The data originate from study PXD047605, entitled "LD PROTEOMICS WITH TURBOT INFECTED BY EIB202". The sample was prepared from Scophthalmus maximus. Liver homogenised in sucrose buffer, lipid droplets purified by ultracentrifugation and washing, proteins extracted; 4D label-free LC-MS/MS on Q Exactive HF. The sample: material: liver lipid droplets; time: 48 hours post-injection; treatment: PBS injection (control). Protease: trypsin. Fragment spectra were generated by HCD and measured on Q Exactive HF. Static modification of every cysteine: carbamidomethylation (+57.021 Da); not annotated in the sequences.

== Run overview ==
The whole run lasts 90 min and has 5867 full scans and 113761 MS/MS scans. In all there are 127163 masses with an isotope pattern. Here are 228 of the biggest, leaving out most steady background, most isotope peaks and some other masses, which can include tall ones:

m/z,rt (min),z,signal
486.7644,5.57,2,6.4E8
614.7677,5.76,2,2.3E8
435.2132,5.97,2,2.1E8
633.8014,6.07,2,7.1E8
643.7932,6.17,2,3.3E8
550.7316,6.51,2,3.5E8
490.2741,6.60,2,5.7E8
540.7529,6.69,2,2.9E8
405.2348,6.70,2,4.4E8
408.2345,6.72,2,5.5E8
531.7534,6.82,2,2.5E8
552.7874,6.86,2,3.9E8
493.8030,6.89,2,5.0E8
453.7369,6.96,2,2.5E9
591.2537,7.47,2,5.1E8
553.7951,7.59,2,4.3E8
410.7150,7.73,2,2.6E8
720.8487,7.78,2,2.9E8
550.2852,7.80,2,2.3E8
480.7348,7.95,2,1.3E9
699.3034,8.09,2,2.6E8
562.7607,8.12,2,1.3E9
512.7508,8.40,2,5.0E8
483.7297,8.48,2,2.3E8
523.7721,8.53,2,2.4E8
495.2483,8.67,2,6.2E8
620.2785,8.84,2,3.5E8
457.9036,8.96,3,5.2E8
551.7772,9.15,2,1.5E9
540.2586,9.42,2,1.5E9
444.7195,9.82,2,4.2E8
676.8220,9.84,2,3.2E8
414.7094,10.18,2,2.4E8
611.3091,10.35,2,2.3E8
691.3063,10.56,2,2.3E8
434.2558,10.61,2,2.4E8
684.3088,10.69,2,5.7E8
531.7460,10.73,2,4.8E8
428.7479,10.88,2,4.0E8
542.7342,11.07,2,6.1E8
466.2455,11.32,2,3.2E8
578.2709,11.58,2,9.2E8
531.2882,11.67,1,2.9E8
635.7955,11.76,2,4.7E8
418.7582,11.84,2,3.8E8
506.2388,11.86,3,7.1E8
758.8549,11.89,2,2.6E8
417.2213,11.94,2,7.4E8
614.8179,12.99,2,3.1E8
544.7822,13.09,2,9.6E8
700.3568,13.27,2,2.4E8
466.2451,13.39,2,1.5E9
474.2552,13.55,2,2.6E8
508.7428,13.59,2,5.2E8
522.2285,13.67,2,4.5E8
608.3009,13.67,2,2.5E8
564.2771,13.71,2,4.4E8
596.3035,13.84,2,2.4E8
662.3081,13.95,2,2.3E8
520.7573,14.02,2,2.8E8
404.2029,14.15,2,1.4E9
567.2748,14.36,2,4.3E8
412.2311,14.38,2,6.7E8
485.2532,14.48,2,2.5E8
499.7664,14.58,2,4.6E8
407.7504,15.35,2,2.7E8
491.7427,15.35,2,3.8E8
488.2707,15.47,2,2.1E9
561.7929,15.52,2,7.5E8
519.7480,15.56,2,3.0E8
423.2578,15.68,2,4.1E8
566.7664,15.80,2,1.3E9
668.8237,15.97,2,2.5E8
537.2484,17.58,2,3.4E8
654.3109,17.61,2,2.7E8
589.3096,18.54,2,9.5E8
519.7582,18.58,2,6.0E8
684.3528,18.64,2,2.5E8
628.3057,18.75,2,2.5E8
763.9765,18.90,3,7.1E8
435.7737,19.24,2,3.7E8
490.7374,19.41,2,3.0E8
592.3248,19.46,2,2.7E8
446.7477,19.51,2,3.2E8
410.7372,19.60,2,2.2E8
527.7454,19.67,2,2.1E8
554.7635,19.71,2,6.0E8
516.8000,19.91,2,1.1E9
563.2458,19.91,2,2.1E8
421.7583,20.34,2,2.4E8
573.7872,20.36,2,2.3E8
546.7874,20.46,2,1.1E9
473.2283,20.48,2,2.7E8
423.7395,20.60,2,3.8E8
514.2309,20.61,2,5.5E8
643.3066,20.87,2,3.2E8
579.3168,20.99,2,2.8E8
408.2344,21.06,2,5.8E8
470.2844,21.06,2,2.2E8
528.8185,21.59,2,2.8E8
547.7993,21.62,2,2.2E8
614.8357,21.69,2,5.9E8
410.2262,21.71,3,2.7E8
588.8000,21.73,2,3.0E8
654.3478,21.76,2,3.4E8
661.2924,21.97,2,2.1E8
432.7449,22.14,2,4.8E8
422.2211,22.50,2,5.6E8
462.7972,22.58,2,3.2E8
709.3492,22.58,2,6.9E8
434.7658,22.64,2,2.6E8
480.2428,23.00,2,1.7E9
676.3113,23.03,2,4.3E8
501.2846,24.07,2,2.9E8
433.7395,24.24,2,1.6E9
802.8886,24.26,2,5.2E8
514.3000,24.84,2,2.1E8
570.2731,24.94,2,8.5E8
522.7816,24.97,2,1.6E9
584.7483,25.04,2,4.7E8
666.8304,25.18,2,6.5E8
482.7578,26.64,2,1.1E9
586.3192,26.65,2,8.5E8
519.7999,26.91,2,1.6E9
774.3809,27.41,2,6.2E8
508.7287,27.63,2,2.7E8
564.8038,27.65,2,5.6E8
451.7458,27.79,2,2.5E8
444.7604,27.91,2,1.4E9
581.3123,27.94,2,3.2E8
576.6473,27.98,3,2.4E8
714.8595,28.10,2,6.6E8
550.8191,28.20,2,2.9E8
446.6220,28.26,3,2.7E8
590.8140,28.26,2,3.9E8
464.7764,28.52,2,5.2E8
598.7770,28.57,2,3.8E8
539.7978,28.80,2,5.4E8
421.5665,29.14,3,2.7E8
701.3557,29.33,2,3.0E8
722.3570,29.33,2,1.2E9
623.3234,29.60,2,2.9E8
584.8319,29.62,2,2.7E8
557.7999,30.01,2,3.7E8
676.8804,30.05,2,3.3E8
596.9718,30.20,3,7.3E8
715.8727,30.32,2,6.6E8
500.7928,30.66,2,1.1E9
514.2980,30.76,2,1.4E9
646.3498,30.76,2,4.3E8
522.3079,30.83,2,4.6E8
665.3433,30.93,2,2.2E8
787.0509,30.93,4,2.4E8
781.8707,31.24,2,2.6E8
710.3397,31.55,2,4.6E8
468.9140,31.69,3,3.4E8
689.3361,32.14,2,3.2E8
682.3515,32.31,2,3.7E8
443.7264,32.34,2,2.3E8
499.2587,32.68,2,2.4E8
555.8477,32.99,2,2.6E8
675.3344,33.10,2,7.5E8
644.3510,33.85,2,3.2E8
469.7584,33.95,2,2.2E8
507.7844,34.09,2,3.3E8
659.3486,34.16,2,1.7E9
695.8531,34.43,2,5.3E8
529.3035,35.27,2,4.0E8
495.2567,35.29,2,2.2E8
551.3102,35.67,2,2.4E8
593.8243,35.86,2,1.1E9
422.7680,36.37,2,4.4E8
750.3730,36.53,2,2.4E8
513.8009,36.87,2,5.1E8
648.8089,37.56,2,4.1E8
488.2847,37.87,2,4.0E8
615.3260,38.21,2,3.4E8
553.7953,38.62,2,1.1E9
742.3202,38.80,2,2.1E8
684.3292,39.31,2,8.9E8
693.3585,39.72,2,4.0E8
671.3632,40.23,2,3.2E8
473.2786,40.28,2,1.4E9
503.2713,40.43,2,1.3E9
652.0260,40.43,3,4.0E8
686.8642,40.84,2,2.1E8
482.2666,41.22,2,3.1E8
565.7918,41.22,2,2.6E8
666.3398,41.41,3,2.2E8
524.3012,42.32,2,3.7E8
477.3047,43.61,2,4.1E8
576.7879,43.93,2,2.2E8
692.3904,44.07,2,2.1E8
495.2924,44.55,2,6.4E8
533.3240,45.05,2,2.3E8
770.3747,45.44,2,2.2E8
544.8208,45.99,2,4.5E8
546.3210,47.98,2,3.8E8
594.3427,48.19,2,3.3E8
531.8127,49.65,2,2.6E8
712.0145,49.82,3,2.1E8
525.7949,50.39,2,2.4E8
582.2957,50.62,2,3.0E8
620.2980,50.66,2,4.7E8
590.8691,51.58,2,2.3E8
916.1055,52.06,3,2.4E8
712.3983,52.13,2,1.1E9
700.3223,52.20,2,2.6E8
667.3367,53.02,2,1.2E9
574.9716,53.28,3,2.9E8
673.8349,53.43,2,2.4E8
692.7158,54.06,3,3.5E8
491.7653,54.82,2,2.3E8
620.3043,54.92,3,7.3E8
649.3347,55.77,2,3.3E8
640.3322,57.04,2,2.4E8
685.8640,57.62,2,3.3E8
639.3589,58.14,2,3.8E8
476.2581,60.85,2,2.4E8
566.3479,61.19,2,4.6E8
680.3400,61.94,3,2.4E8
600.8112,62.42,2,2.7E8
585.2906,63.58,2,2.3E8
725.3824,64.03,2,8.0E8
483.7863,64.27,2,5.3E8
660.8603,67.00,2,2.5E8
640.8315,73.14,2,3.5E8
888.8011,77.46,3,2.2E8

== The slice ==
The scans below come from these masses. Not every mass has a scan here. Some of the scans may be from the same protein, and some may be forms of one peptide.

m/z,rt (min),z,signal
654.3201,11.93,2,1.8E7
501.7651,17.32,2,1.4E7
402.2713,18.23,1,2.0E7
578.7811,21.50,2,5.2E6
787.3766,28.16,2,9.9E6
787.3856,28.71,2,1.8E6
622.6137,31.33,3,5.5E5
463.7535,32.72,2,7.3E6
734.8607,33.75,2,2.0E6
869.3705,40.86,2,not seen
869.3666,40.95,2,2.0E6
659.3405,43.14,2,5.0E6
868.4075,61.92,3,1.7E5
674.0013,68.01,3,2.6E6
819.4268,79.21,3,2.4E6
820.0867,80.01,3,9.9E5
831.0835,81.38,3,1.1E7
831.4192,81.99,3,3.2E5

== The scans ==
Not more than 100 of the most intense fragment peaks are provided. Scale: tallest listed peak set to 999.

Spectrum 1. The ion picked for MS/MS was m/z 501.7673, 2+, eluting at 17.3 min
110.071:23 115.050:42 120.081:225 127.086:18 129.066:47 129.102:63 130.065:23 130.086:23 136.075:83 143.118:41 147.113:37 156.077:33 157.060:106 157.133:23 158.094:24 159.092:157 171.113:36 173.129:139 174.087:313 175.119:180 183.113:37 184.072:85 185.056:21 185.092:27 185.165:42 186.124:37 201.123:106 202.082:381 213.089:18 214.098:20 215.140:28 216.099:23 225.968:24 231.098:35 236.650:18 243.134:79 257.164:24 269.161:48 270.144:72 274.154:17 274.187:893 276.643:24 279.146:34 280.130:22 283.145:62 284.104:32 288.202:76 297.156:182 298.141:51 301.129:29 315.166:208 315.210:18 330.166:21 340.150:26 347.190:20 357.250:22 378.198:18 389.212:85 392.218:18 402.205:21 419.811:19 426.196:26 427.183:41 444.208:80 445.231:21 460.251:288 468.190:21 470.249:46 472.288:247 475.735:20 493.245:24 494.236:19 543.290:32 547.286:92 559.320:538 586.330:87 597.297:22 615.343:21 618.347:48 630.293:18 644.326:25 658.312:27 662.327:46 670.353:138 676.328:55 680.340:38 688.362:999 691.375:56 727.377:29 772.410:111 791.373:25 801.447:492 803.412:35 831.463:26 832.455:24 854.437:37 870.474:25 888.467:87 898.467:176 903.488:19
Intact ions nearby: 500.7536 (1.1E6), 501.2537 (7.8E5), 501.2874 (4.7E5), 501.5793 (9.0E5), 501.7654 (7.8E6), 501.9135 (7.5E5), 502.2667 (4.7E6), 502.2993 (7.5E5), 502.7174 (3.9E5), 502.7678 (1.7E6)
Ranked matches: {"NSLEVADVR": "99%"}
Protein: Nucleolin (F2P81_005547, A0A6A4T9Z3)
Peak labels: 688.362: y6 | 274.187: y2 | 559.320: y5 | 801.447: y7 | 202.082: b2 | 174.087: a2 | 460.251: y4 | 315.166: b3 | 297.156: b3-H2O | 175.119: y1 | 173.129: SL-CO internal | 670.353: y6-H2O | 201.123: SL internal | 184.072: b2-H2O | 389.212: y3 | 444.208: b4 | 243.134: LE internal | 298.141: b3-NH3 | 427.183: b4-NH3 | 183.113: SL-H2O internal | 215.140: LE-CO internal | 426.196: b4-H2O | 870.474: y8-H2O | 493.245: parent-NH3²⁺ | 158.094: y1-NH3 | 257.164: y2-NH3 | 330.166: SLE internal | 185.056: b2-NH3 | 392.218: y7-H2O²⁺
Likely co-fragmented peptide: VAHEGVSFEGSDIR, charge 3, m/z 501.58; its peaks: 171.113: b2 | 288.202: y2 | 494.236: b5 | 547.286: y5 | 676.328: y6 | 680.340: b7

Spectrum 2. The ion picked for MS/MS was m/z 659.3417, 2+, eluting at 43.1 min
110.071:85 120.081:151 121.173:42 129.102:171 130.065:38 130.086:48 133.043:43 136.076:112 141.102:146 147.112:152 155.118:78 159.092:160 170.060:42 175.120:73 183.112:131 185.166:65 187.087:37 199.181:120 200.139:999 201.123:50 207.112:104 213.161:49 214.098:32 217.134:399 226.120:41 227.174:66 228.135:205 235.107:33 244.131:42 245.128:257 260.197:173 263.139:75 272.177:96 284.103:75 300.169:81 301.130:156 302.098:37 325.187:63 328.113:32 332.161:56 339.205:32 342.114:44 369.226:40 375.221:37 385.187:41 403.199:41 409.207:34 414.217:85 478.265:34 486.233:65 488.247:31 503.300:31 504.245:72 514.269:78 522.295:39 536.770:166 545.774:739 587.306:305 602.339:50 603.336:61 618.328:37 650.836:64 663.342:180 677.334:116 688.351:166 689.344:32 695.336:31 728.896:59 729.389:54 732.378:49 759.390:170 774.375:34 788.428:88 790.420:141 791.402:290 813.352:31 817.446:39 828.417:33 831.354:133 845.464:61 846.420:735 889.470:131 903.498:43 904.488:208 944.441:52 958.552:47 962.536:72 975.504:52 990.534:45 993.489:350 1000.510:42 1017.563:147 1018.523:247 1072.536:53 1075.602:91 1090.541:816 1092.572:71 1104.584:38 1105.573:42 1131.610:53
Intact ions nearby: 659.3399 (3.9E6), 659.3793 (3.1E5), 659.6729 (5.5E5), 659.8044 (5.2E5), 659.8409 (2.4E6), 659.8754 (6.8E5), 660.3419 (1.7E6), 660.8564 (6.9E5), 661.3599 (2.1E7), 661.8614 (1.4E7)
Ranked matches: {"NLPFSATPDDLK": "99%"}
Protein: Nucleolin (F2P81_005547, A0A6A4T9Z3)
Peak labels: 200.139: a2 | 1090.541: y10 | 545.774: y10²⁺ | 846.420: y8 | 217.134: PF-CO internal | 993.489: y9 | 587.306: y5 | 245.128: PF internal | 228.135: b2 | 260.197: y2 | 129.102: y1-H2O | 759.390: y7 | 536.770: y10-H2O²⁺ | 688.351: y6 | 147.112: y1 | 120.081: imm F | 504.245: PFSAT internal | 325.187: b3 | 332.161: PFS internal | 1072.536: y10-H2O | 130.086: y1-NH3 | 403.199: PFSA internal | 375.221: y3 | 828.417: b8 | 328.113: PDD internal | 488.247: y9-H2O²⁺
Likely co-fragmented peptide: SFGQTPCQLLIEPHPPR, charge 3, m/z 659.67; its peaks: 175.120: y1 | 235.107: b2 | 369.226: y3 | 603.336: y5 | 732.378: y6 | 845.464: y7 | 958.552: y8

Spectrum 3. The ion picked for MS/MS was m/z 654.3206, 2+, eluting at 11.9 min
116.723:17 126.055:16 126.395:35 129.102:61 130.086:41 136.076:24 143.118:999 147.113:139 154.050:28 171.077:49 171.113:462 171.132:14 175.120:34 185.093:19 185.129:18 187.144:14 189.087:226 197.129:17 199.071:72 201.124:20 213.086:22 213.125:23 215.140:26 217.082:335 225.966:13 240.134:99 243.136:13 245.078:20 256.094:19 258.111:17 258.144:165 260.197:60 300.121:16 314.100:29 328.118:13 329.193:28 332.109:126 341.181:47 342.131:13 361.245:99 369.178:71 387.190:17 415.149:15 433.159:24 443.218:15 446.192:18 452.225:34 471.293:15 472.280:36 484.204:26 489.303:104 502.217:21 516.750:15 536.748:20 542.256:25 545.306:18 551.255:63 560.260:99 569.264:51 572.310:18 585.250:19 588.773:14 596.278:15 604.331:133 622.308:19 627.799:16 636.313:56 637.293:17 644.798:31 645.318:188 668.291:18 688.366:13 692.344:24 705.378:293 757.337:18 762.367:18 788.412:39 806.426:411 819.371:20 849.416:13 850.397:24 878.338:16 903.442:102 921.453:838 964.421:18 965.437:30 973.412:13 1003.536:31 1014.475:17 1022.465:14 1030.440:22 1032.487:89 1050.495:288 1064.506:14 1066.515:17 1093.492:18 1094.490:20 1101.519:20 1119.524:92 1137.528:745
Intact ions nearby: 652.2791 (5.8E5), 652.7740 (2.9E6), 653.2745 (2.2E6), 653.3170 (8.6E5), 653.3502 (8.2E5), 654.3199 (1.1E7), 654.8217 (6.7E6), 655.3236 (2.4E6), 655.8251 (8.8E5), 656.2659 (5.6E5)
Ranked matches: {"GLSEDTTDQTLK": "99%"}
Protein: Nucleolin (F2P81_005547, A0A6A4T9Z3)
Peak labels: 143.118: a2 | 921.453: y8 | 1137.528: y10 | 171.113: b2 | 806.426: y7 | 217.082: SE internal | 705.378: y6 | 1050.495: y9 | 189.087: SE-CO internal | 645.318: parent-H2O²⁺ | 258.144: b3 | 147.113: y1 | 604.331: y5 | 332.109: SED internal | 489.303: y4 | 903.442: y8-H2O | 560.260: y10-H2O²⁺ | 361.245: y3 | 240.134: b3-H2O | 1119.524: y10-H2O | 1032.487: y9-H2O | 199.071: SE-H2O internal | 369.178: b4-H2O | 129.102: y1-H2O | 260.197: y2 | 569.264: y10²⁺ | 130.086: y1-NH3 | 788.412: y7-H2O | 472.280: y4-NH3 | 452.225: y8-H2O²⁺ | 314.100: SED-H2O internal | 484.204: b5-H2O | 215.140: TL internal | 433.159: SEDT internal | 1030.440: b10-H2O | 502.217: b5 | 201.124: LS internal | 245.078: ED internal | 585.250: b6-H2O | 446.192: TTDQ internal | 387.190: b4 | 197.129: TL-H2O internal | 471.293: y4-H2O | 516.750: y9-H2O²⁺ | 187.144: TL-CO internal

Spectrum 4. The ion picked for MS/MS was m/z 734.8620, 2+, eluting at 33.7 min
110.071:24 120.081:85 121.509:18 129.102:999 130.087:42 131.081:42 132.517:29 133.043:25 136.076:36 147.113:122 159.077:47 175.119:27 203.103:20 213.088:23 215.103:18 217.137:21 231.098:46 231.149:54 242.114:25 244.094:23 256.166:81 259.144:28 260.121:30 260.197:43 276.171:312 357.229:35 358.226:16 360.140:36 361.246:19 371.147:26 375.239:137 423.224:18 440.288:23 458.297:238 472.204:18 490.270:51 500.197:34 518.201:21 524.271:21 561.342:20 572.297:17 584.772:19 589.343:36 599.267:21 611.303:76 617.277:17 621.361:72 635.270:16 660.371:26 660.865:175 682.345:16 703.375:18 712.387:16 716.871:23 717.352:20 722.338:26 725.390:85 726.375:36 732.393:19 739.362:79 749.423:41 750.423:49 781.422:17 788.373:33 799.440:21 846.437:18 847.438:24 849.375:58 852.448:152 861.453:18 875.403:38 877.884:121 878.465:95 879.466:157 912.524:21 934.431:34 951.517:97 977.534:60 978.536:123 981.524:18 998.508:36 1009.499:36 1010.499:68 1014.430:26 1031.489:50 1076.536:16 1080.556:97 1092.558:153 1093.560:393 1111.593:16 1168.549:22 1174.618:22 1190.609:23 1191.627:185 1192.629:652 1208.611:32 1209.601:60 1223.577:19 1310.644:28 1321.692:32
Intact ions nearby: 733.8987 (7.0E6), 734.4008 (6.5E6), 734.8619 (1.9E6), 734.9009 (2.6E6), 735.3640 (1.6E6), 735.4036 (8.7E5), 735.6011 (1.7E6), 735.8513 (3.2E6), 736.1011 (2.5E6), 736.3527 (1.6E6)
Ranked matches: {"SATEEVLQSTFEK": "99%"}
Protein: Nucleolin (F2P81_005547, A0A6A4T9Z3)
Peak labels: 129.102: y1-H2O | 852.448: y7 | 147.113: y1 | 951.517: y8 | 1080.556: y9 | 120.081: imm F | 739.362: y6 | 611.303: y5 | 1209.601: y10 | 159.077: b2 | 131.081: a2 | 130.087: y1-NH3 | 500.197: b5-H2O | 260.121: b3 | 1310.644: y11 | 722.338: y6-NH3 | 242.114: b3-H2O | 524.271: y4 | 599.267: b6-H2O | 423.224: y3 | 617.277: b6 | 682.345: y12-H2O²⁺

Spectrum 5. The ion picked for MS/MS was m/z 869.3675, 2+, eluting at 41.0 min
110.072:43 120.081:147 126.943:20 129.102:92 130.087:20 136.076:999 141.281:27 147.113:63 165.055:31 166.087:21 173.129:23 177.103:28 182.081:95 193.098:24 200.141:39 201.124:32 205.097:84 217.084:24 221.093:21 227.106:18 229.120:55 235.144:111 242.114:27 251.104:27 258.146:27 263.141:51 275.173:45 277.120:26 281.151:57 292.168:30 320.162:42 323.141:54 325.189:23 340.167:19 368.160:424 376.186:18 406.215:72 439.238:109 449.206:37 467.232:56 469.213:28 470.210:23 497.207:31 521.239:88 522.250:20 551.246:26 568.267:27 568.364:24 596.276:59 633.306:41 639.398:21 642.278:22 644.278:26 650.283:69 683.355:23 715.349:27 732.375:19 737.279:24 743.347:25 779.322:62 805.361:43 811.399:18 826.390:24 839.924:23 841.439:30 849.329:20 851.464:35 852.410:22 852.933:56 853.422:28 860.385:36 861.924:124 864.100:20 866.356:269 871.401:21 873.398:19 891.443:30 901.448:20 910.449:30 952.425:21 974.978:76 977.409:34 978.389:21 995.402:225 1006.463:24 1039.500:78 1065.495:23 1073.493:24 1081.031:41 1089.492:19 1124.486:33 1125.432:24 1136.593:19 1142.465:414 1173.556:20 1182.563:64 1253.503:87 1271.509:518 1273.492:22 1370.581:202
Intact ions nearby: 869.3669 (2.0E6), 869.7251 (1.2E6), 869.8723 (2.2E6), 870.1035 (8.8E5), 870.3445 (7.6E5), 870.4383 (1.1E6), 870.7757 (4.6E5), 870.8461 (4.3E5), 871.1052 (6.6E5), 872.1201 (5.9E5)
Ranked matches: {"FGYVEFESEEDMQK": "99%"}
Protein: Nucleolin (F2P81_005547, A0A6A4T9Z3)
Peak labels: 136.076: imm Y | 1271.509: y10 | 368.160: b3 | 1142.465: y9 | 866.356: y7 | 995.402: y8 | 1370.581: y11 | 120.081: imm F | 235.144: YV-CO internal | 439.238: a4 | 129.102: y1-H2O | 521.239: y4 | 1253.503: y10-H2O | 205.097: b2 | 406.215: y3 | 650.283: y5 | 147.113: y1 | 779.322: y6 | 596.276: b5 | 467.232: b4 | 229.120: VE internal | 263.141: YV internal | 275.173: y2 | 320.162: GYV internal | 449.206: GYVE internal | 201.124: VE-CO internal | 177.103: a2 | 715.349: a6 | 258.146: y2-NH3 | 277.120: EF internal | 743.347: b6 | 1125.432: y9-NH3 | 217.084: ES internal | 193.098: GY-CO internal | 978.389: y8-NH3 | 221.093: GY internal | 849.329: y7-NH3 | 130.087: y1-NH3 | 340.167: a3 | 376.186: VEF internal

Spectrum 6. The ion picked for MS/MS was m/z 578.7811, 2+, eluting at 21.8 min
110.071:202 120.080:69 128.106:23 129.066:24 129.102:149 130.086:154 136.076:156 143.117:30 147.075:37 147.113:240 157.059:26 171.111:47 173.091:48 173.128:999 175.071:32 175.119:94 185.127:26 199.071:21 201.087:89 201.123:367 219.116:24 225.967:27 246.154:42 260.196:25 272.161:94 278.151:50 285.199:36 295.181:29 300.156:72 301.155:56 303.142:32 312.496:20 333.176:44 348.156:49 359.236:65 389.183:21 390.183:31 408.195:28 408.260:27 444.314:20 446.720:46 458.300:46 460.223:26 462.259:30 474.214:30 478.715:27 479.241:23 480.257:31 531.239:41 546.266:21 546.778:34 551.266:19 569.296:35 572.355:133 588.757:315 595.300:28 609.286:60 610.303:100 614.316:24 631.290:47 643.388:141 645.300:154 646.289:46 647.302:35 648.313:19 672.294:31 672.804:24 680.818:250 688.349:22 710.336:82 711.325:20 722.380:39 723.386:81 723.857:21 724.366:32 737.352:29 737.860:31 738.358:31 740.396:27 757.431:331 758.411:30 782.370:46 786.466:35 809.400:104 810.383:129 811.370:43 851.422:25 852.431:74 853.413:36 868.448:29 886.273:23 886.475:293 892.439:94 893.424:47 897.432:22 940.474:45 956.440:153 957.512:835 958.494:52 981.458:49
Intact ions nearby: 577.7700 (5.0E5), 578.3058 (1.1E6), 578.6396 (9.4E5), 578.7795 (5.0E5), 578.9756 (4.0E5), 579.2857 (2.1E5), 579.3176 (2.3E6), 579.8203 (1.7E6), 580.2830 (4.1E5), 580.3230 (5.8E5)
Ranked matches: {"SIM[+15.9949]VDYVGEK": "99%"}
Protein: Nucleolin (F2P81_005547, A0A6A4T9Z3)
Peak labels: 173.128: a2 | 201.123: b2 | 147.113: y1 | 136.076: imm Y | 130.086: y1-NH3 | 956.440: y8 | 129.102: y1-H2O | 809.400: y7 | 892.439: y8-CH4SO | 710.336: y6 | 348.156: b3 | 446.720: y8-CH4SO²⁺ | 333.176: y3 | 546.778: parent-CH4SO²⁺ | 595.300: y5 | 478.715: y8²⁺

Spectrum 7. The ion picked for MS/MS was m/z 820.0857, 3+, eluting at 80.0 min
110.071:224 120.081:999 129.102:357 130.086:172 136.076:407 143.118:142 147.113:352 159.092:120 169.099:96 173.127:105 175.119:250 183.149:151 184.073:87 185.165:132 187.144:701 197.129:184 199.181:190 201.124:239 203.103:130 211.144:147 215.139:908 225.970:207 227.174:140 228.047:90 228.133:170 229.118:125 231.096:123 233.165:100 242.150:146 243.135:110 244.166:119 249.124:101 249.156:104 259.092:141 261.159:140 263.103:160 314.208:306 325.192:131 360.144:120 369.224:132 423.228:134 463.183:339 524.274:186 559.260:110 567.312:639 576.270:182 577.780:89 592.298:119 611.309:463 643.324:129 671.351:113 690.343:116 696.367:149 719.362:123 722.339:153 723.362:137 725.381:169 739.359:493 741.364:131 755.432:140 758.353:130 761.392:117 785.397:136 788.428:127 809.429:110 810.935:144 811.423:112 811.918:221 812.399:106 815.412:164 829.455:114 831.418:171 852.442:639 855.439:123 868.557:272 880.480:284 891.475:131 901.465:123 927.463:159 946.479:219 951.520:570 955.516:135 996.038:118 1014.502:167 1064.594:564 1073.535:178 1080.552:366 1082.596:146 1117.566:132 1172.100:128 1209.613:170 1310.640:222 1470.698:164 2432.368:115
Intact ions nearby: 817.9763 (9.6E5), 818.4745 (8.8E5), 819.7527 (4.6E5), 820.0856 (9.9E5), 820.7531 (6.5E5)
Ranked matches: {"TLVVN[+0.9840]NLSFSATEEVLQSTFEK with an M+1 precursor": "60%", "TLVVNN[+0.9840]LSFSATEEVLQSTFEK with an M+1 precursor": "30%"}
Protein: Nucleolin (F2P81_005547, A0A6A4T9Z3)
Peak labels, taking the likeliest candidate: 120.081: imm F | 215.139: b2 | 187.144: a2 | 852.442: y7 | 951.520: y8 | 739.359: y6 | 611.309: y5 | 1080.552: y9 | 129.102: y1-H2O | 147.113: y1 | 314.208: b3 | 1310.640: y11 | 524.274: y4 | 197.129: b2-H2O | 130.086: y1-NH3 | 1209.613: y10 | 722.339: y6-NH3 | 755.432: b7 | 423.228: y3

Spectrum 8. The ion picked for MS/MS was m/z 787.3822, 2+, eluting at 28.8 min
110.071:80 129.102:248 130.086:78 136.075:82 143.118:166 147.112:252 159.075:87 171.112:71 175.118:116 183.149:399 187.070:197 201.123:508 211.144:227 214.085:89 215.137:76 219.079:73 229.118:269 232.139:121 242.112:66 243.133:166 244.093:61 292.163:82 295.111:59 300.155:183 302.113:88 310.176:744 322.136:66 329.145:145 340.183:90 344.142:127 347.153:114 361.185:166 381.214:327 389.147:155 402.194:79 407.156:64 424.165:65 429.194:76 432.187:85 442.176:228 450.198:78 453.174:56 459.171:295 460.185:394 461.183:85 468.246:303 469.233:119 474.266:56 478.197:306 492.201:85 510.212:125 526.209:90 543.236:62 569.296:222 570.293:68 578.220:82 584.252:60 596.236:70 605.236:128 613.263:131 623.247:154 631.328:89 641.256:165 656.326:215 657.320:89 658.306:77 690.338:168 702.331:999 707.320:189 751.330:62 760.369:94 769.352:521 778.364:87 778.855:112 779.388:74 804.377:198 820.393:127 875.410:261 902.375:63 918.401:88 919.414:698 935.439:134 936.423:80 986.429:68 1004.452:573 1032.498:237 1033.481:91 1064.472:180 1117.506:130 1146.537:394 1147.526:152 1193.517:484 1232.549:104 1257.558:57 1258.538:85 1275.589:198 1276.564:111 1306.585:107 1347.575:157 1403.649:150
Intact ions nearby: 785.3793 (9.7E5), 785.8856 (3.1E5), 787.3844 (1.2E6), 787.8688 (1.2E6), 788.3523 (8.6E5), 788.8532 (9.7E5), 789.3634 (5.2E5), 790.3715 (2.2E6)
Ranked matches: {"DALENLNNSEIEGR": "90%"}
Protein: Nucleolin (F2P81_005547, A0A6A4T9Z3)
Peak labels: 656.326: b6 | 804.377: y7 | 187.070: b2 | 300.155: b3 | 690.338: y6 | 361.185: y3 | 232.139: y2 | 175.118: y1 | 778.855: parent-NH3²⁺ | 526.209: b5-NH3 | 159.075: a2 | 778.364: parent-H2O²⁺ | 429.194: b4 | 543.236: b5 | 1257.558: y11-NH3 | 474.266: y4

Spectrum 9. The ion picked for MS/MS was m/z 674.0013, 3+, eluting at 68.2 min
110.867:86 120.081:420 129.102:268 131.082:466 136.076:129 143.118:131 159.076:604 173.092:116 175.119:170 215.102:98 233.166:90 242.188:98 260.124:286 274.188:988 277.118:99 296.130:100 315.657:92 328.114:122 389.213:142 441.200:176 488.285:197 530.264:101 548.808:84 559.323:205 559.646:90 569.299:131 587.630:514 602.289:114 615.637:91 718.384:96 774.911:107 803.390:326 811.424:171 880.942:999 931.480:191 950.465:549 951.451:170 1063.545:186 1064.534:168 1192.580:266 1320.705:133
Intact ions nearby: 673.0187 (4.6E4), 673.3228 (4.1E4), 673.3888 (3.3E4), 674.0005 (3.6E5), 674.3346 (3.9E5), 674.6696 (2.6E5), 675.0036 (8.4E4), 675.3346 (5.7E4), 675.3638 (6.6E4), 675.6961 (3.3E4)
Ranked matches: {"SATPDDLKEIFEDAVDVR": "99%"}
Protein: Nucleolin (F2P81_005547, A0A6A4T9Z3)
Peak labels: 880.942: y15²⁺ | 274.188: y2 | 159.076: b2 | 950.465: y8 | 587.630: y15³⁺ | 131.082: a2 | 120.081: imm F | 803.390: y7 | 260.124: b3 | 1192.580: y10 | 559.323: y5 | 488.285: y4 | 1063.545: y9 | 441.200: PDDL internal | 175.119: y1 | 389.213: y3 | 328.114: PDD internal | 173.092: AT internal | 774.911: y13²⁺ | 277.118: FE internal | 242.188: LK internal | 215.102: VD internal

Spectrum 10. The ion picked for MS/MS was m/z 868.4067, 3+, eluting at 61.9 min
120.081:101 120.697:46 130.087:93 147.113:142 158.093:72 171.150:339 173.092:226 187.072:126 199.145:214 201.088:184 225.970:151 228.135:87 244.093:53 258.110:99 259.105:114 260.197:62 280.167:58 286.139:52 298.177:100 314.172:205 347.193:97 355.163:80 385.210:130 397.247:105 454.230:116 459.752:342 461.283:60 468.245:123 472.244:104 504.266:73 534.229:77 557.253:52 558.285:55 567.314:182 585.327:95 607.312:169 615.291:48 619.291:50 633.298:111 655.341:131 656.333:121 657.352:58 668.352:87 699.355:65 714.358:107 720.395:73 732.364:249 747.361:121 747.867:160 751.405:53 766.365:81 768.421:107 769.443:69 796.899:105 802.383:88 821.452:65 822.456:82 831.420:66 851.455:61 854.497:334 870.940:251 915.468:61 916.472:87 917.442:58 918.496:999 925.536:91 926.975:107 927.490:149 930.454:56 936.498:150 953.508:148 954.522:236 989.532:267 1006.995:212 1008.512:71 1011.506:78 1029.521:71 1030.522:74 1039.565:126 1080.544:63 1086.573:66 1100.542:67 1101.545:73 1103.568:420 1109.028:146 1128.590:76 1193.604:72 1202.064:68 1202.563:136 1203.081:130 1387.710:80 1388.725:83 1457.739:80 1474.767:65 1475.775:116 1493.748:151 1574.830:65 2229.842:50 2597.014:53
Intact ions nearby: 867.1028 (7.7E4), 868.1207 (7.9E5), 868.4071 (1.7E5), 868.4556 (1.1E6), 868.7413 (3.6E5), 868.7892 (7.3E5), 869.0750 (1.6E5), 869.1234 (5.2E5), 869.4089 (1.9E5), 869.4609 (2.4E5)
Ranked matches: {"AEGEGFCLFVGNLNSNKDFDEIK": "99%"}
Protein: Nucleolin (F2P81_005547, A0A6A4T9Z3)
Peak labels: 173.092: a2 | 1006.995: y17²⁺ | 201.088: b2 | 747.867: y13²⁺ M+1 | 1493.748: y13 | 1109.028: y19²⁺ | 147.113: y1 | 1202.563: y21²⁺ M+1 | 747.361: y13²⁺ | 926.975: y16²⁺ | 796.899: y14²⁺ | 120.081: imm F | 258.110: b3 | 130.087: y1-NH3 | 766.365: y6 | 504.266: y4 | 1008.512: y8 | 1202.064: y21²⁺ | 1100.542: y19-NH3²⁺ | 1080.544: y18²⁺ | 260.197: y2

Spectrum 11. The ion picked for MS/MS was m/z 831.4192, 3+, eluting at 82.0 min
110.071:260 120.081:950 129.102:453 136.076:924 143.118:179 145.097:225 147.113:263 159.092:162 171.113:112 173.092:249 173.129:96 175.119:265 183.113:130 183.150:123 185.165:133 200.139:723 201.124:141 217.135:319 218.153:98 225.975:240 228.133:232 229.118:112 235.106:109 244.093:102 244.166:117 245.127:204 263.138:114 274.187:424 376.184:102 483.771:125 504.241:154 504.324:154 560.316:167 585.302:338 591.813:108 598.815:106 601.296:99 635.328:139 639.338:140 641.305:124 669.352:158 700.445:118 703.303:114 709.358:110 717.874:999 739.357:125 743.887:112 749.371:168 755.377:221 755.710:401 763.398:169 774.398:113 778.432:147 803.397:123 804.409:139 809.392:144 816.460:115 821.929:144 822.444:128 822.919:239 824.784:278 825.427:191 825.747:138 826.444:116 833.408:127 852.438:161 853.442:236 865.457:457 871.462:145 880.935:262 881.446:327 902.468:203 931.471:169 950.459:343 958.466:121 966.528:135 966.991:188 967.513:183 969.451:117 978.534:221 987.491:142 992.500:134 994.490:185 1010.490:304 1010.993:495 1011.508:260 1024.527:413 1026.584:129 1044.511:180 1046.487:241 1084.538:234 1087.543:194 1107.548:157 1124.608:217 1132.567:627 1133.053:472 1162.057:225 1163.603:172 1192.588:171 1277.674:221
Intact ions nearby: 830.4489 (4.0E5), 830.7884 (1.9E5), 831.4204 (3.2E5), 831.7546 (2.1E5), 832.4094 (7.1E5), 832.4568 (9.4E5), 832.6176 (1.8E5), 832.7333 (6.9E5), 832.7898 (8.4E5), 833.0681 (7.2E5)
Ranked matches: {"NLPFSATPDDLKEIFEDAVDVR with an M+1 precursor": "90%"}
Protein: Nucleolin (F2P81_005547, A0A6A4T9Z3)
Peak labels: 120.081: imm F | 200.139: a2 | 1132.567: y20²⁺ | 1010.993: y18²⁺ M+1 | 274.187: y2 | 755.710: y20³⁺ M+1 | 950.459: y8 | 1010.490: y18²⁺ | 175.119: y1 | 880.935: y15²⁺ | 228.133: b2 | 755.377: y20³⁺ | 966.991: y17²⁺ | 1192.588: y10 | 931.471: y16²⁺ | 803.397: y7 | 958.466: b17-NH3²⁺ | 601.296: PFSATP internal

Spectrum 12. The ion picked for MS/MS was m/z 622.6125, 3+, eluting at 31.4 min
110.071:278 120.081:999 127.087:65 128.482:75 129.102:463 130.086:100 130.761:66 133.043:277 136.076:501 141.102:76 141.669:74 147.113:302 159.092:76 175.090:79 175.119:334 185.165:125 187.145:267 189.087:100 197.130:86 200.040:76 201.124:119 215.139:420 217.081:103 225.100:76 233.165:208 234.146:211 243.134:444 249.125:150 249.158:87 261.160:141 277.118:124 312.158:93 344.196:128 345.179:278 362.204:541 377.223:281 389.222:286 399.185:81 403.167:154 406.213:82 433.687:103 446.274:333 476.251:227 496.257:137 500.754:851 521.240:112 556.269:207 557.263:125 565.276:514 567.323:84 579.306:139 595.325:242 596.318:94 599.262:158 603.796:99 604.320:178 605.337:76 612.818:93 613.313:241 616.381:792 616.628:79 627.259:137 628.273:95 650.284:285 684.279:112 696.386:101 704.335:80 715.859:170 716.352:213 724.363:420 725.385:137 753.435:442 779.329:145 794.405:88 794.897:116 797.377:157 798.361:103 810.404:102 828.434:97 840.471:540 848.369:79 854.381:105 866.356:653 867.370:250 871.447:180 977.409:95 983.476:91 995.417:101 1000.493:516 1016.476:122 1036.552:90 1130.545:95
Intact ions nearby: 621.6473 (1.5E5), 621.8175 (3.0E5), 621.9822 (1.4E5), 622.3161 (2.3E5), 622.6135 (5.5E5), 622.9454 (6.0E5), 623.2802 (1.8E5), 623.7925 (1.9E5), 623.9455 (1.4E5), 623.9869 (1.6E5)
Compared with scan 5, the neutral mass is about 128.10 Da heavier. Shared peaks include scan 5's y1, y3, y4, y5, y6, y7 and y8. Moved by the same mass: that scan's b3 to 496.257 (b4 here), b4 to 595.325 (b5 here), b5 to 724.363 (b6 here), b6 to 871.447 (b7 here).
Ranked matches: {"KFGYVEFESEEDMQK": "99%"}
Protein: Nucleolin (F2P81_005547, A0A6A4T9Z3)
Peak labels: 120.081: imm F | 866.356: y7 | 1000.493: b8 | 136.076: imm Y | 129.102: y1-H2O | 724.363: b6 | 147.113: y1 | 650.284: y5 | 595.325: b5 | 871.447: b7 | 779.329: y6 | 496.257: b4 | 627.259: y10-H2O²⁺ | 521.240: y4 | 433.687: y7²⁺ | 995.417: y8 | 130.086: y1-NH3 | 406.213: y3

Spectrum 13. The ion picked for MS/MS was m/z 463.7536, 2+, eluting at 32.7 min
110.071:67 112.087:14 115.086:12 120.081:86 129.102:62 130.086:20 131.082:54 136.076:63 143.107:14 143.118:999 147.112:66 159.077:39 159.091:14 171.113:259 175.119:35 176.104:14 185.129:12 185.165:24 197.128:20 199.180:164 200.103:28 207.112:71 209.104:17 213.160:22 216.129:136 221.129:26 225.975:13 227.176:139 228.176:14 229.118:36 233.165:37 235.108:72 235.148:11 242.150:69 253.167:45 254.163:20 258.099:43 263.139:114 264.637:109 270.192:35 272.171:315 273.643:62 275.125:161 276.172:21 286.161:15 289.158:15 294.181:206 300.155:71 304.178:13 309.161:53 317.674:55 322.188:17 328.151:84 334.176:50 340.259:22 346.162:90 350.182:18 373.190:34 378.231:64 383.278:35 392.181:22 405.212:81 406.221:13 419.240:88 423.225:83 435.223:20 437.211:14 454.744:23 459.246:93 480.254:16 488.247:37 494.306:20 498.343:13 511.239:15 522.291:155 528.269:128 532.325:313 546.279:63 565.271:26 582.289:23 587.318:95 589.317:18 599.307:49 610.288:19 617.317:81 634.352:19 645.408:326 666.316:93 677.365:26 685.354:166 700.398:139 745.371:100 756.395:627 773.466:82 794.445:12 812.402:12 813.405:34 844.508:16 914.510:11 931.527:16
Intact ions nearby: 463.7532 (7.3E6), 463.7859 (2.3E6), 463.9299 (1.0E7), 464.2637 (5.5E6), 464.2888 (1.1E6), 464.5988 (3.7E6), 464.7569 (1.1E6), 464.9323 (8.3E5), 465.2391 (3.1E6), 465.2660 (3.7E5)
Ranked matches: {"GIAYVEFK": "99%"}
Protein: Nucleolin (F2P81_005547, A0A6A4T9Z3)
Peak labels: 143.118: a2 | 756.395: y6 | 171.113: b2 | 294.181: y2 | 685.354: y5 | 522.291: y4 | 120.081: imm F | 423.225: y3 | 405.212: b4 | 242.150: b3 | 147.112: y1 | 136.076: imm Y | 129.102: y1-H2O | 334.176: y5-H2O²⁺ | 454.744: parent-H2O²⁺ | 392.181: YVE internal | 276.172: y2-H2O | 130.086: y1-NH3
Likely co-fragmented peptide: LLIVTDPR, charge 2, m/z 463.79; its peaks: 175.119: y1 | 227.176: b2 | 272.171: y2 | 340.259: b3 | 488.247: y4 | 587.318: y5 | 700.398: y6

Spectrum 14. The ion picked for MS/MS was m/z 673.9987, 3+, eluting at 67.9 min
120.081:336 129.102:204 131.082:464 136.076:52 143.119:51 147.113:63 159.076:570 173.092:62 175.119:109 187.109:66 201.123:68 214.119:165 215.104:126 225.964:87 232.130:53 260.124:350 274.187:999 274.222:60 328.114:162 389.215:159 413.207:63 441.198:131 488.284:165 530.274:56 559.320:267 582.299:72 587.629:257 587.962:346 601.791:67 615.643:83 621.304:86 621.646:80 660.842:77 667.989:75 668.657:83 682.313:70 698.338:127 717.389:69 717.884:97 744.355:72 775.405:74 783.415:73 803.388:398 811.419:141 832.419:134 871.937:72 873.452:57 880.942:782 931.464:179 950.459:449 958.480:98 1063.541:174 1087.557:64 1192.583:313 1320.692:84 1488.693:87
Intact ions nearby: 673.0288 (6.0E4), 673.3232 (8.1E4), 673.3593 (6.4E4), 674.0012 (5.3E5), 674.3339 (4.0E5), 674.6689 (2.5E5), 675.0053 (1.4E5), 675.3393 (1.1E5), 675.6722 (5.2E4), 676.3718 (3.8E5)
The same precursor as scan 9 and at about the same time. Shared peaks include that scan's y4, y5, y7, y8, y9, y10, y15²⁺ and y15³⁺.
Ranked matches: {"SATPDDLKEIFEDAVDVR": "99%"}
Protein: Nucleolin (F2P81_005547, A0A6A4T9Z3)
Peak labels: 274.187: y2 | 880.942: y15²⁺ | 159.076: b2 | 131.082: a2 | 950.459: y8 | 803.388: y7 | 260.124: b3 | 587.962: y15³⁺ M+1 | 120.081: imm F | 1192.583: y10 | 559.320: y5 | 587.629: y15³⁺ | 931.464: y16²⁺ | 1063.541: y9 | 488.284: y4 | 328.114: PDD internal | 389.215: y3 | 832.419: y14²⁺ | 441.198: PDDL internal | 698.338: PDDLKE internal | 215.104: VD internal | 175.119: y1 | 717.884: y12²⁺ M+1 | 1320.692: y11 | 660.842: y11²⁺ | 871.937: y15-H2O²⁺ | 717.389: y12²⁺ | 187.109: VD-CO internal | 173.092: AT internal | 232.130: a3

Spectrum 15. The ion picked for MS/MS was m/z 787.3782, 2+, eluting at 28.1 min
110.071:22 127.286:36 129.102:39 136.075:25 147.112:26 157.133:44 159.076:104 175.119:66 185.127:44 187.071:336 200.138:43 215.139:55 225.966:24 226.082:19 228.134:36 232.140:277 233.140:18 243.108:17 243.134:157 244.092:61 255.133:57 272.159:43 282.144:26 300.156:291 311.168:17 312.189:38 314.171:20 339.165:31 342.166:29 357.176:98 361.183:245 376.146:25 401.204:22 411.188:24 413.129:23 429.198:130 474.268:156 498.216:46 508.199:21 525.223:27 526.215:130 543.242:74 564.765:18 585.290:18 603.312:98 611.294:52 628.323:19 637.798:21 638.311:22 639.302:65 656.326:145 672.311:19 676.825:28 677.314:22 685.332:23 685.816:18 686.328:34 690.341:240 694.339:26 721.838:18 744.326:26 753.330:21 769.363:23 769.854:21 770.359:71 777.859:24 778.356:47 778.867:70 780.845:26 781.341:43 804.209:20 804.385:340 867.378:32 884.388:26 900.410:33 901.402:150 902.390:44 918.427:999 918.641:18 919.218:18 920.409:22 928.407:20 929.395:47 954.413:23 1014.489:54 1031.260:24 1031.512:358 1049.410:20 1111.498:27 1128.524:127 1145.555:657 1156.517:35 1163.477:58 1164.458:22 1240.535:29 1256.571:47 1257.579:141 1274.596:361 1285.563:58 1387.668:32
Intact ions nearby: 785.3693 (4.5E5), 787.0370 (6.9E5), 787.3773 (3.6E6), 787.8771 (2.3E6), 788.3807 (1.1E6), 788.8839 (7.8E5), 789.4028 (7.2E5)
Same precursor as scan 8. Shared peaks include that scan's b5, b6, y1, y2, y3, y4, y6 and y7.
Ranked matches: {"DALENLNNSEIEGR": "99%"}
Protein: Nucleolin (F2P81_005547, A0A6A4T9Z3)
Peak labels: 918.427: y8 | 1145.555: y10 | 1274.596: y11 | 1031.512: y9 | 804.385: y7 | 187.071: b2 | 300.156: b3 | 232.140: y2 | 361.183: y3 | 690.341: y6 | 243.134: LE internal | 474.268: y4 | 901.402: y8-NH3 | 656.326: b6 | 1257.579: y11-NH3 | 429.198: b4 | 526.215: b5-NH3 | 1128.524: y10-NH3 | 159.076: a2 | 357.176: LEN internal | 603.312: y5 | 543.242: b5 | 778.867: parent-NH3²⁺ | 175.119: y1 | 639.302: b6-NH3 | 244.092: EN internal | 215.139: LE-CO internal | 1014.489: y9-NH3 | 157.133: AL-CO internal | 185.127: AL internal | 272.159: a3 | 200.138: NL-CO internal | 228.134: NL internal | 900.410: y8-H2O | 867.378: b8-NH3 | 339.165: LEN-H2O internal | 282.144: b3-H2O | 694.339: y12²⁺ | 411.188: b4-H2O | 954.413: b9-NH3 | 401.204: a4 | 638.311: b6-H2O | 637.798: y11²⁺ | 314.171: ALE internal | 226.082: EN-H2O internal | 564.765: y10-NH3²⁺

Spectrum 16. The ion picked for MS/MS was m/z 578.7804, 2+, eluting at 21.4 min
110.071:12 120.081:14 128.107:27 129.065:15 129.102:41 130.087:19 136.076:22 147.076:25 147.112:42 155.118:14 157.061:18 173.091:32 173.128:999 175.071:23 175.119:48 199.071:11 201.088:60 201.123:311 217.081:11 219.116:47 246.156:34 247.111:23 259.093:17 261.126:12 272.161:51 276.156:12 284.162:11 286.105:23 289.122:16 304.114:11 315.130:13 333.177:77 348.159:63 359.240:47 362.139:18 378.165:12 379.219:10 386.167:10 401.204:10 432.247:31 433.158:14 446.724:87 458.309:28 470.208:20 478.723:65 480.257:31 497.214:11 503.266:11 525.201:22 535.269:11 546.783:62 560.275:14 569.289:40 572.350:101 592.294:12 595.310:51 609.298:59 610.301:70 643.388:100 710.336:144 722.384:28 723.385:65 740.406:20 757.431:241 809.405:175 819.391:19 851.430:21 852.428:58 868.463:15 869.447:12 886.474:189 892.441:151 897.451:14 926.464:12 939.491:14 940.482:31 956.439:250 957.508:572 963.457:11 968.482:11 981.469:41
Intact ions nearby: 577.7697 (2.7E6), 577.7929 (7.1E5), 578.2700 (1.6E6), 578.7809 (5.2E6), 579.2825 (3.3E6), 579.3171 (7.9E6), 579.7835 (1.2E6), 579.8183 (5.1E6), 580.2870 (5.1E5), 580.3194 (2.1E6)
The same precursor as scan 6 and at about the same time. Shared peaks include that scan's b3, y1, y3, y5, y6, y7, y8 and y8²⁺.
Ranked matches: {"SIM[+15.9949]VDYVGEK": "99%"}
Protein: Nucleolin (F2P81_005547, A0A6A4T9Z3)
Peak labels: 173.128: a2 | 201.123: b2 | 956.439: y8 | 809.405: y7 | 892.441: y8-CH4SO | 710.336: y6 | 446.724: y8-CH4SO²⁺ | 333.177: y3 | 478.723: y8²⁺ | 348.159: b3 | 546.783: parent-CH4SO²⁺ | 595.310: y5 | 219.116: M[+15.9949]V-CO internal | 147.112: y1 | 129.102: y1-H2O | 432.247: y4 | 247.111: M[+15.9949]V internal | 136.076: imm Y | 525.201: M[+15.9949]VDY internal | 470.208: y8-NH3²⁺ | 130.087: y1-NH3 | 362.139: M[+15.9949]VD internal | 276.156: y2 | 378.165: VDY internal | 261.126: IM[+15.9949] internal | 284.162: b3-CH4SO | 535.269: y9²⁺ | 503.266: y9-CH4SO²⁺
Likely co-fragmented peptide: SSEEIESAFR, charge 2, m/z 577.77; its peaks: 175.071: b2 | 175.119: y1 | 304.114: b3 | 433.158: b4 | 480.257: y4 | 609.298: y5 | 722.384: y6 | 851.430: y7

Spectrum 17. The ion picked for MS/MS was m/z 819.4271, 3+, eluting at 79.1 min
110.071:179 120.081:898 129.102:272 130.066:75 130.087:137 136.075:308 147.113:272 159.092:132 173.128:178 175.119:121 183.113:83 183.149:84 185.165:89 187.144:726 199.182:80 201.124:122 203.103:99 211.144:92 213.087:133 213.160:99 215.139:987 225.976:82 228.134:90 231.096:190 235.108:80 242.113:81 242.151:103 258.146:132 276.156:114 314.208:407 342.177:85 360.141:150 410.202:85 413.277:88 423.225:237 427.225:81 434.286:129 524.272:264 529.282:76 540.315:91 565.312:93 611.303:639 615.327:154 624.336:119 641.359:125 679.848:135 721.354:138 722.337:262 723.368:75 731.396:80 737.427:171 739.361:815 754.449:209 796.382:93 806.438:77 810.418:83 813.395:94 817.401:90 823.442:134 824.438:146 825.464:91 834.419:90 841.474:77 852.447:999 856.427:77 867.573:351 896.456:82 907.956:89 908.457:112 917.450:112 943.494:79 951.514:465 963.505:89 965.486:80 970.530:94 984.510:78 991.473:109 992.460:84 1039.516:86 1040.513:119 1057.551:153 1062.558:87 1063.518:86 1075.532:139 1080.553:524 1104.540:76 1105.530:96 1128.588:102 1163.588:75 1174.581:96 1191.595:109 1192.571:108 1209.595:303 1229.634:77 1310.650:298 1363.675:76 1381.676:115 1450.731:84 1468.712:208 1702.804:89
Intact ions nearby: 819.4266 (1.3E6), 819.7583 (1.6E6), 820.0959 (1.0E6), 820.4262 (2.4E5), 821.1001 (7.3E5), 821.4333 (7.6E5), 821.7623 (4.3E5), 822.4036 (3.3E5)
Against scan 4, the neutral mass is about 987.55 Da heavier. The peaks in common include scan 4's y4, y5, y6, y7, y8, y9, y10 and y11.
Ranked matches: {"TLVVNNLSFSATEEVLQSTFEK": "99%"}
Protein: Nucleolin (F2P81_005547, A0A6A4T9Z3)
Peak labels: 852.447: y7 | 215.139: b2 | 120.081: imm F | 739.361: y6 | 187.144: a2 | 611.303: y5 | 1080.553: y9 | 951.514: y8 | 314.208: b3 | 1209.595: y10 | 1310.650: y11 | 129.102: y1-H2O | 147.113: y1 | 524.272: y4 | 722.337: y6-NH3 | 423.225: y3 | 754.449: b7 | 1468.712: y13 | 231.096: TE internal | 173.128: LS-CO internal | 737.427: b7-NH3 | 1057.551: b10-H2O | 360.141: TEE internal | 824.438: b8-NH3 | 721.354: y6-H2O | 130.087: y1-NH3 | 213.087: TE-H2O internal | 258.146: y2-H2O | 641.359: b6 | 201.124: LS internal | 624.336: b6-NH3 | 1381.676: y12 | 276.156: y2 | 908.457: y16²⁺ | 1191.595: y10-H2O | 1192.571: y10-NH3 | 242.151: LQ internal | 1128.588: b11-H2O | 213.160: LV internal | 203.103: TE-CO internal | 970.530: b9-H2O | 228.134: NL internal | 1702.804: y15 | 185.165: LV-CO internal | 413.277: b4 | 1062.558: y9-H2O | 1063.518: y9-NH3 | 342.177: NNL internal | 1450.731: y13-H2O | 183.113: LS-H2O internal | 235.108: SF internal | 965.486: y17²⁺ | 841.474: b8 | 1229.634: b12-H2O | 1363.675: y12-H2O | 130.066: y2-NH3²⁺

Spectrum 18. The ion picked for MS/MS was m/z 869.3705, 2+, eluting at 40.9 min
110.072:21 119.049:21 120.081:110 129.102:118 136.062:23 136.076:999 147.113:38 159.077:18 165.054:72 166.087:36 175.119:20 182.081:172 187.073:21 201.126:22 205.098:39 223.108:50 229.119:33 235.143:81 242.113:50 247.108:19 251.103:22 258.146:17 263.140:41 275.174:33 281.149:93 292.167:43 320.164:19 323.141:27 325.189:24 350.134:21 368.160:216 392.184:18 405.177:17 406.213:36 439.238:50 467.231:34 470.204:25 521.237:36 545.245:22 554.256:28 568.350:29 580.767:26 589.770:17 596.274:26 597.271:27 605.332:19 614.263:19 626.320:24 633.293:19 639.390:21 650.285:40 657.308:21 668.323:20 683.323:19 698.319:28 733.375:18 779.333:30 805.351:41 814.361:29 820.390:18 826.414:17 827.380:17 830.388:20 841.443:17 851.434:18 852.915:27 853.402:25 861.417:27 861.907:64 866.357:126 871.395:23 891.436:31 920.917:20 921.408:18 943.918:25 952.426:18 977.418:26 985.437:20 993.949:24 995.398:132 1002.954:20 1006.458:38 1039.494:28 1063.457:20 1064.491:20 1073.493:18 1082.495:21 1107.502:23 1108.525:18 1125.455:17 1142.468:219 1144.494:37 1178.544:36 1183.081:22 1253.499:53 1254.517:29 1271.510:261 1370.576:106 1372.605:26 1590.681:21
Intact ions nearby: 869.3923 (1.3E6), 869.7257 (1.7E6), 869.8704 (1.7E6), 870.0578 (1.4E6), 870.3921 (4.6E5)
Same precursor as scan 5 and at about the same time. Shared peaks include that scan's y4, y5, y6, y7, y8, y9, y10 and y11.
Ranked matches: {"FGYVEFESEEDMQK": "99%"}
Protein: Nucleolin (F2P81_005547, A0A6A4T9Z3)
Peak labels: 136.076: imm Y | 1271.510: y10 | 1142.468: y9 | 368.160: b3 | 995.398: y8 | 866.357: y7 | 129.102: y1-H2O | 120.081: imm F | 1370.576: y11 | 235.143: YV-CO internal | 1253.499: y10-H2O | 439.238: a4 | 263.140: YV internal | 650.285: y5 | 205.098: b2 | 147.113: y1 | 521.237: y4 | 406.213: y3 | 467.231: b4 | 229.119: VE internal | 275.174: y2 | 779.333: y6 | 596.274: b5 | 201.126: VE-CO internal | 1590.681: y13 | 320.164: GYV internal | 392.184: YVE internal | 258.146: y2-NH3 | 1125.455: y9-NH3
Likely co-fragmented peptide: GEYKPTGSADTASM[+15.9949]QSLYTASYVY, charge 3, m/z 869.39; its peaks: 182.081: y1 | 187.073: b2 | 281.149: y2 | 350.134: b3 | 820.390: b8 | 1107.502: b11 | 1178.544: b12

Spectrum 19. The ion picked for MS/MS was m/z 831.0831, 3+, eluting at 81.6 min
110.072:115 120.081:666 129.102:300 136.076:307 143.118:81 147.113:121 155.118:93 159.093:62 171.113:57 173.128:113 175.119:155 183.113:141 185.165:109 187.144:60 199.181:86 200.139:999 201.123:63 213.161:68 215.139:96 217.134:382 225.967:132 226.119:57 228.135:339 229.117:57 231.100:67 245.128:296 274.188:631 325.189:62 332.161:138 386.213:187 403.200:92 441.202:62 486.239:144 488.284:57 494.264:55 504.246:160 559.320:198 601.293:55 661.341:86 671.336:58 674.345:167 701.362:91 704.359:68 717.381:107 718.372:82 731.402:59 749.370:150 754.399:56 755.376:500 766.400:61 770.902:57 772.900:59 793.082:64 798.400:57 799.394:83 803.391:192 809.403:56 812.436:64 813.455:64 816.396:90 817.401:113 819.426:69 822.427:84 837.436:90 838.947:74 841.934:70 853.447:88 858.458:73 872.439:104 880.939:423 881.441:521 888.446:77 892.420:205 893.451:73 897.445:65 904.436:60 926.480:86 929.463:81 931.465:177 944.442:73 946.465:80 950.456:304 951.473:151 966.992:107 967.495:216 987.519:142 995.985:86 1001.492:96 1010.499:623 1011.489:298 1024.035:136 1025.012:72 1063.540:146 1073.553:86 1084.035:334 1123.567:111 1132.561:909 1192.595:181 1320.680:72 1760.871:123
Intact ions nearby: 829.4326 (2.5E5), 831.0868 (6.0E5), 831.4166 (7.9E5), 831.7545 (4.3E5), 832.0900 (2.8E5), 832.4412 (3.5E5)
Compared with scan 9, this peptide measures about 471.25 Da heavier. The peaks in common include scan 9's y2, y4, y5, y7, y8, y9, y10 and y15²⁺.
Ranked matches: {"NLPFSATPDDLKEIFEDAVDVR": "99%"}
Protein: Nucleolin (F2P81_005547, A0A6A4T9Z3)
Peak labels: 200.139: a2 | 1132.561: y20²⁺ | 120.081: imm F | 274.188: y2 | 1010.499: y18²⁺ | 881.441: y15²⁺ M+1 | 755.376: y20³⁺ | 880.939: y15²⁺ | 217.134: PF-CO internal | 228.135: b2 | 1084.035: y19²⁺ | 950.456: y8 | 245.128: PF internal | 967.495: y17²⁺ M+1 | 559.320: y5 | 803.391: y7 | 1192.595: y10 | 931.465: y16²⁺ | 674.345: y6 | 504.246: PFSAT internal | 175.119: y1 | 1063.540: y9 | 332.161: PFS internal | 1760.871: y15 | 966.992: y17²⁺ | 717.381: y12²⁺ | 1001.492: y18-H2O²⁺ | 403.200: PFSA internal | 143.118: AV-CO internal | 1320.680: y11 | 201.123: DL-CO internal | 325.189: b3 | 441.202: PDDL internal | 171.113: AV internal | 488.284: y4 | 229.117: DL internal

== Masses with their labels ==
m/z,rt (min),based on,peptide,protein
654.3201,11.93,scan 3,GLSEDTTDQTLK,Nucleolin (A0A6A4T9Z3)
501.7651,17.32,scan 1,NSLEVADVR,Nucleolin (A0A6A4T9Z3)
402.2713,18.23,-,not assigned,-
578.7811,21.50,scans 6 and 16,SIM[+15.9949]VDYVGEK,Nucleolin (A0A6A4T9Z3)
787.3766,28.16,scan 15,DALENLNNSEIEGR,Nucleolin (A0A6A4T9Z3)
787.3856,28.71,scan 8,DALENLNNSEIEGR,Nucleolin (A0A6A4T9Z3)
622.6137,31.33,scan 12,KFGYVEFESEEDMQK,Nucleolin (A0A6A4T9Z3)
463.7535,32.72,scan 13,GIAYVEFK,Nucleolin (A0A6A4T9Z3)
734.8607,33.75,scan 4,SATEEVLQSTFEK,Nucleolin (A0A6A4T9Z3)
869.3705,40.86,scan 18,FGYVEFESEEDMQK,Nucleolin (A0A6A4T9Z3)
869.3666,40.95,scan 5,FGYVEFESEEDMQK,Nucleolin (A0A6A4T9Z3)
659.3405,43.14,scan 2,NLPFSATPDDLK,Nucleolin (A0A6A4T9Z3)
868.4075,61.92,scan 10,AEGEGFCLFVGNLNSNKDFDEIK,Nucleolin (A0A6A4T9Z3)
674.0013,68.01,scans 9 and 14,SATPDDLKEIFEDAVDVR,Nucleolin (A0A6A4T9Z3)
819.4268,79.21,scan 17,TLVVNNLSFSATEEVLQSTFEK,Nucleolin (A0A6A4T9Z3)
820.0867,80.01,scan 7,TLVVN[+0.9840]NLSFSATEEVLQSTFEK with an M+1 precursor (uncertain),Nucleolin (A0A6A4T9Z3)
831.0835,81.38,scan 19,NLPFSATPDDLKEIFEDAVDVR,Nucleolin (A0A6A4T9Z3)
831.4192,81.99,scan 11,NLPFSATPDDLKEIFEDAVDVR with an M+1 precursor,Nucleolin (A0A6A4T9Z3)

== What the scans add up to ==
- Scans 1, 2, 3, 4, 5, 6, 7, 8, 9, 10, 11, 12, 13, 14, 15, 16, 17, 18 and 19: 13 peptides of Nucleolin (F2P81_005547, A0A6A4T9Z3). These scans cover residues 335-357, 367-375, 381-395, 436-457, 468-475, 496-505, 525-546, 575-588 and 618-629 of its 764 residues.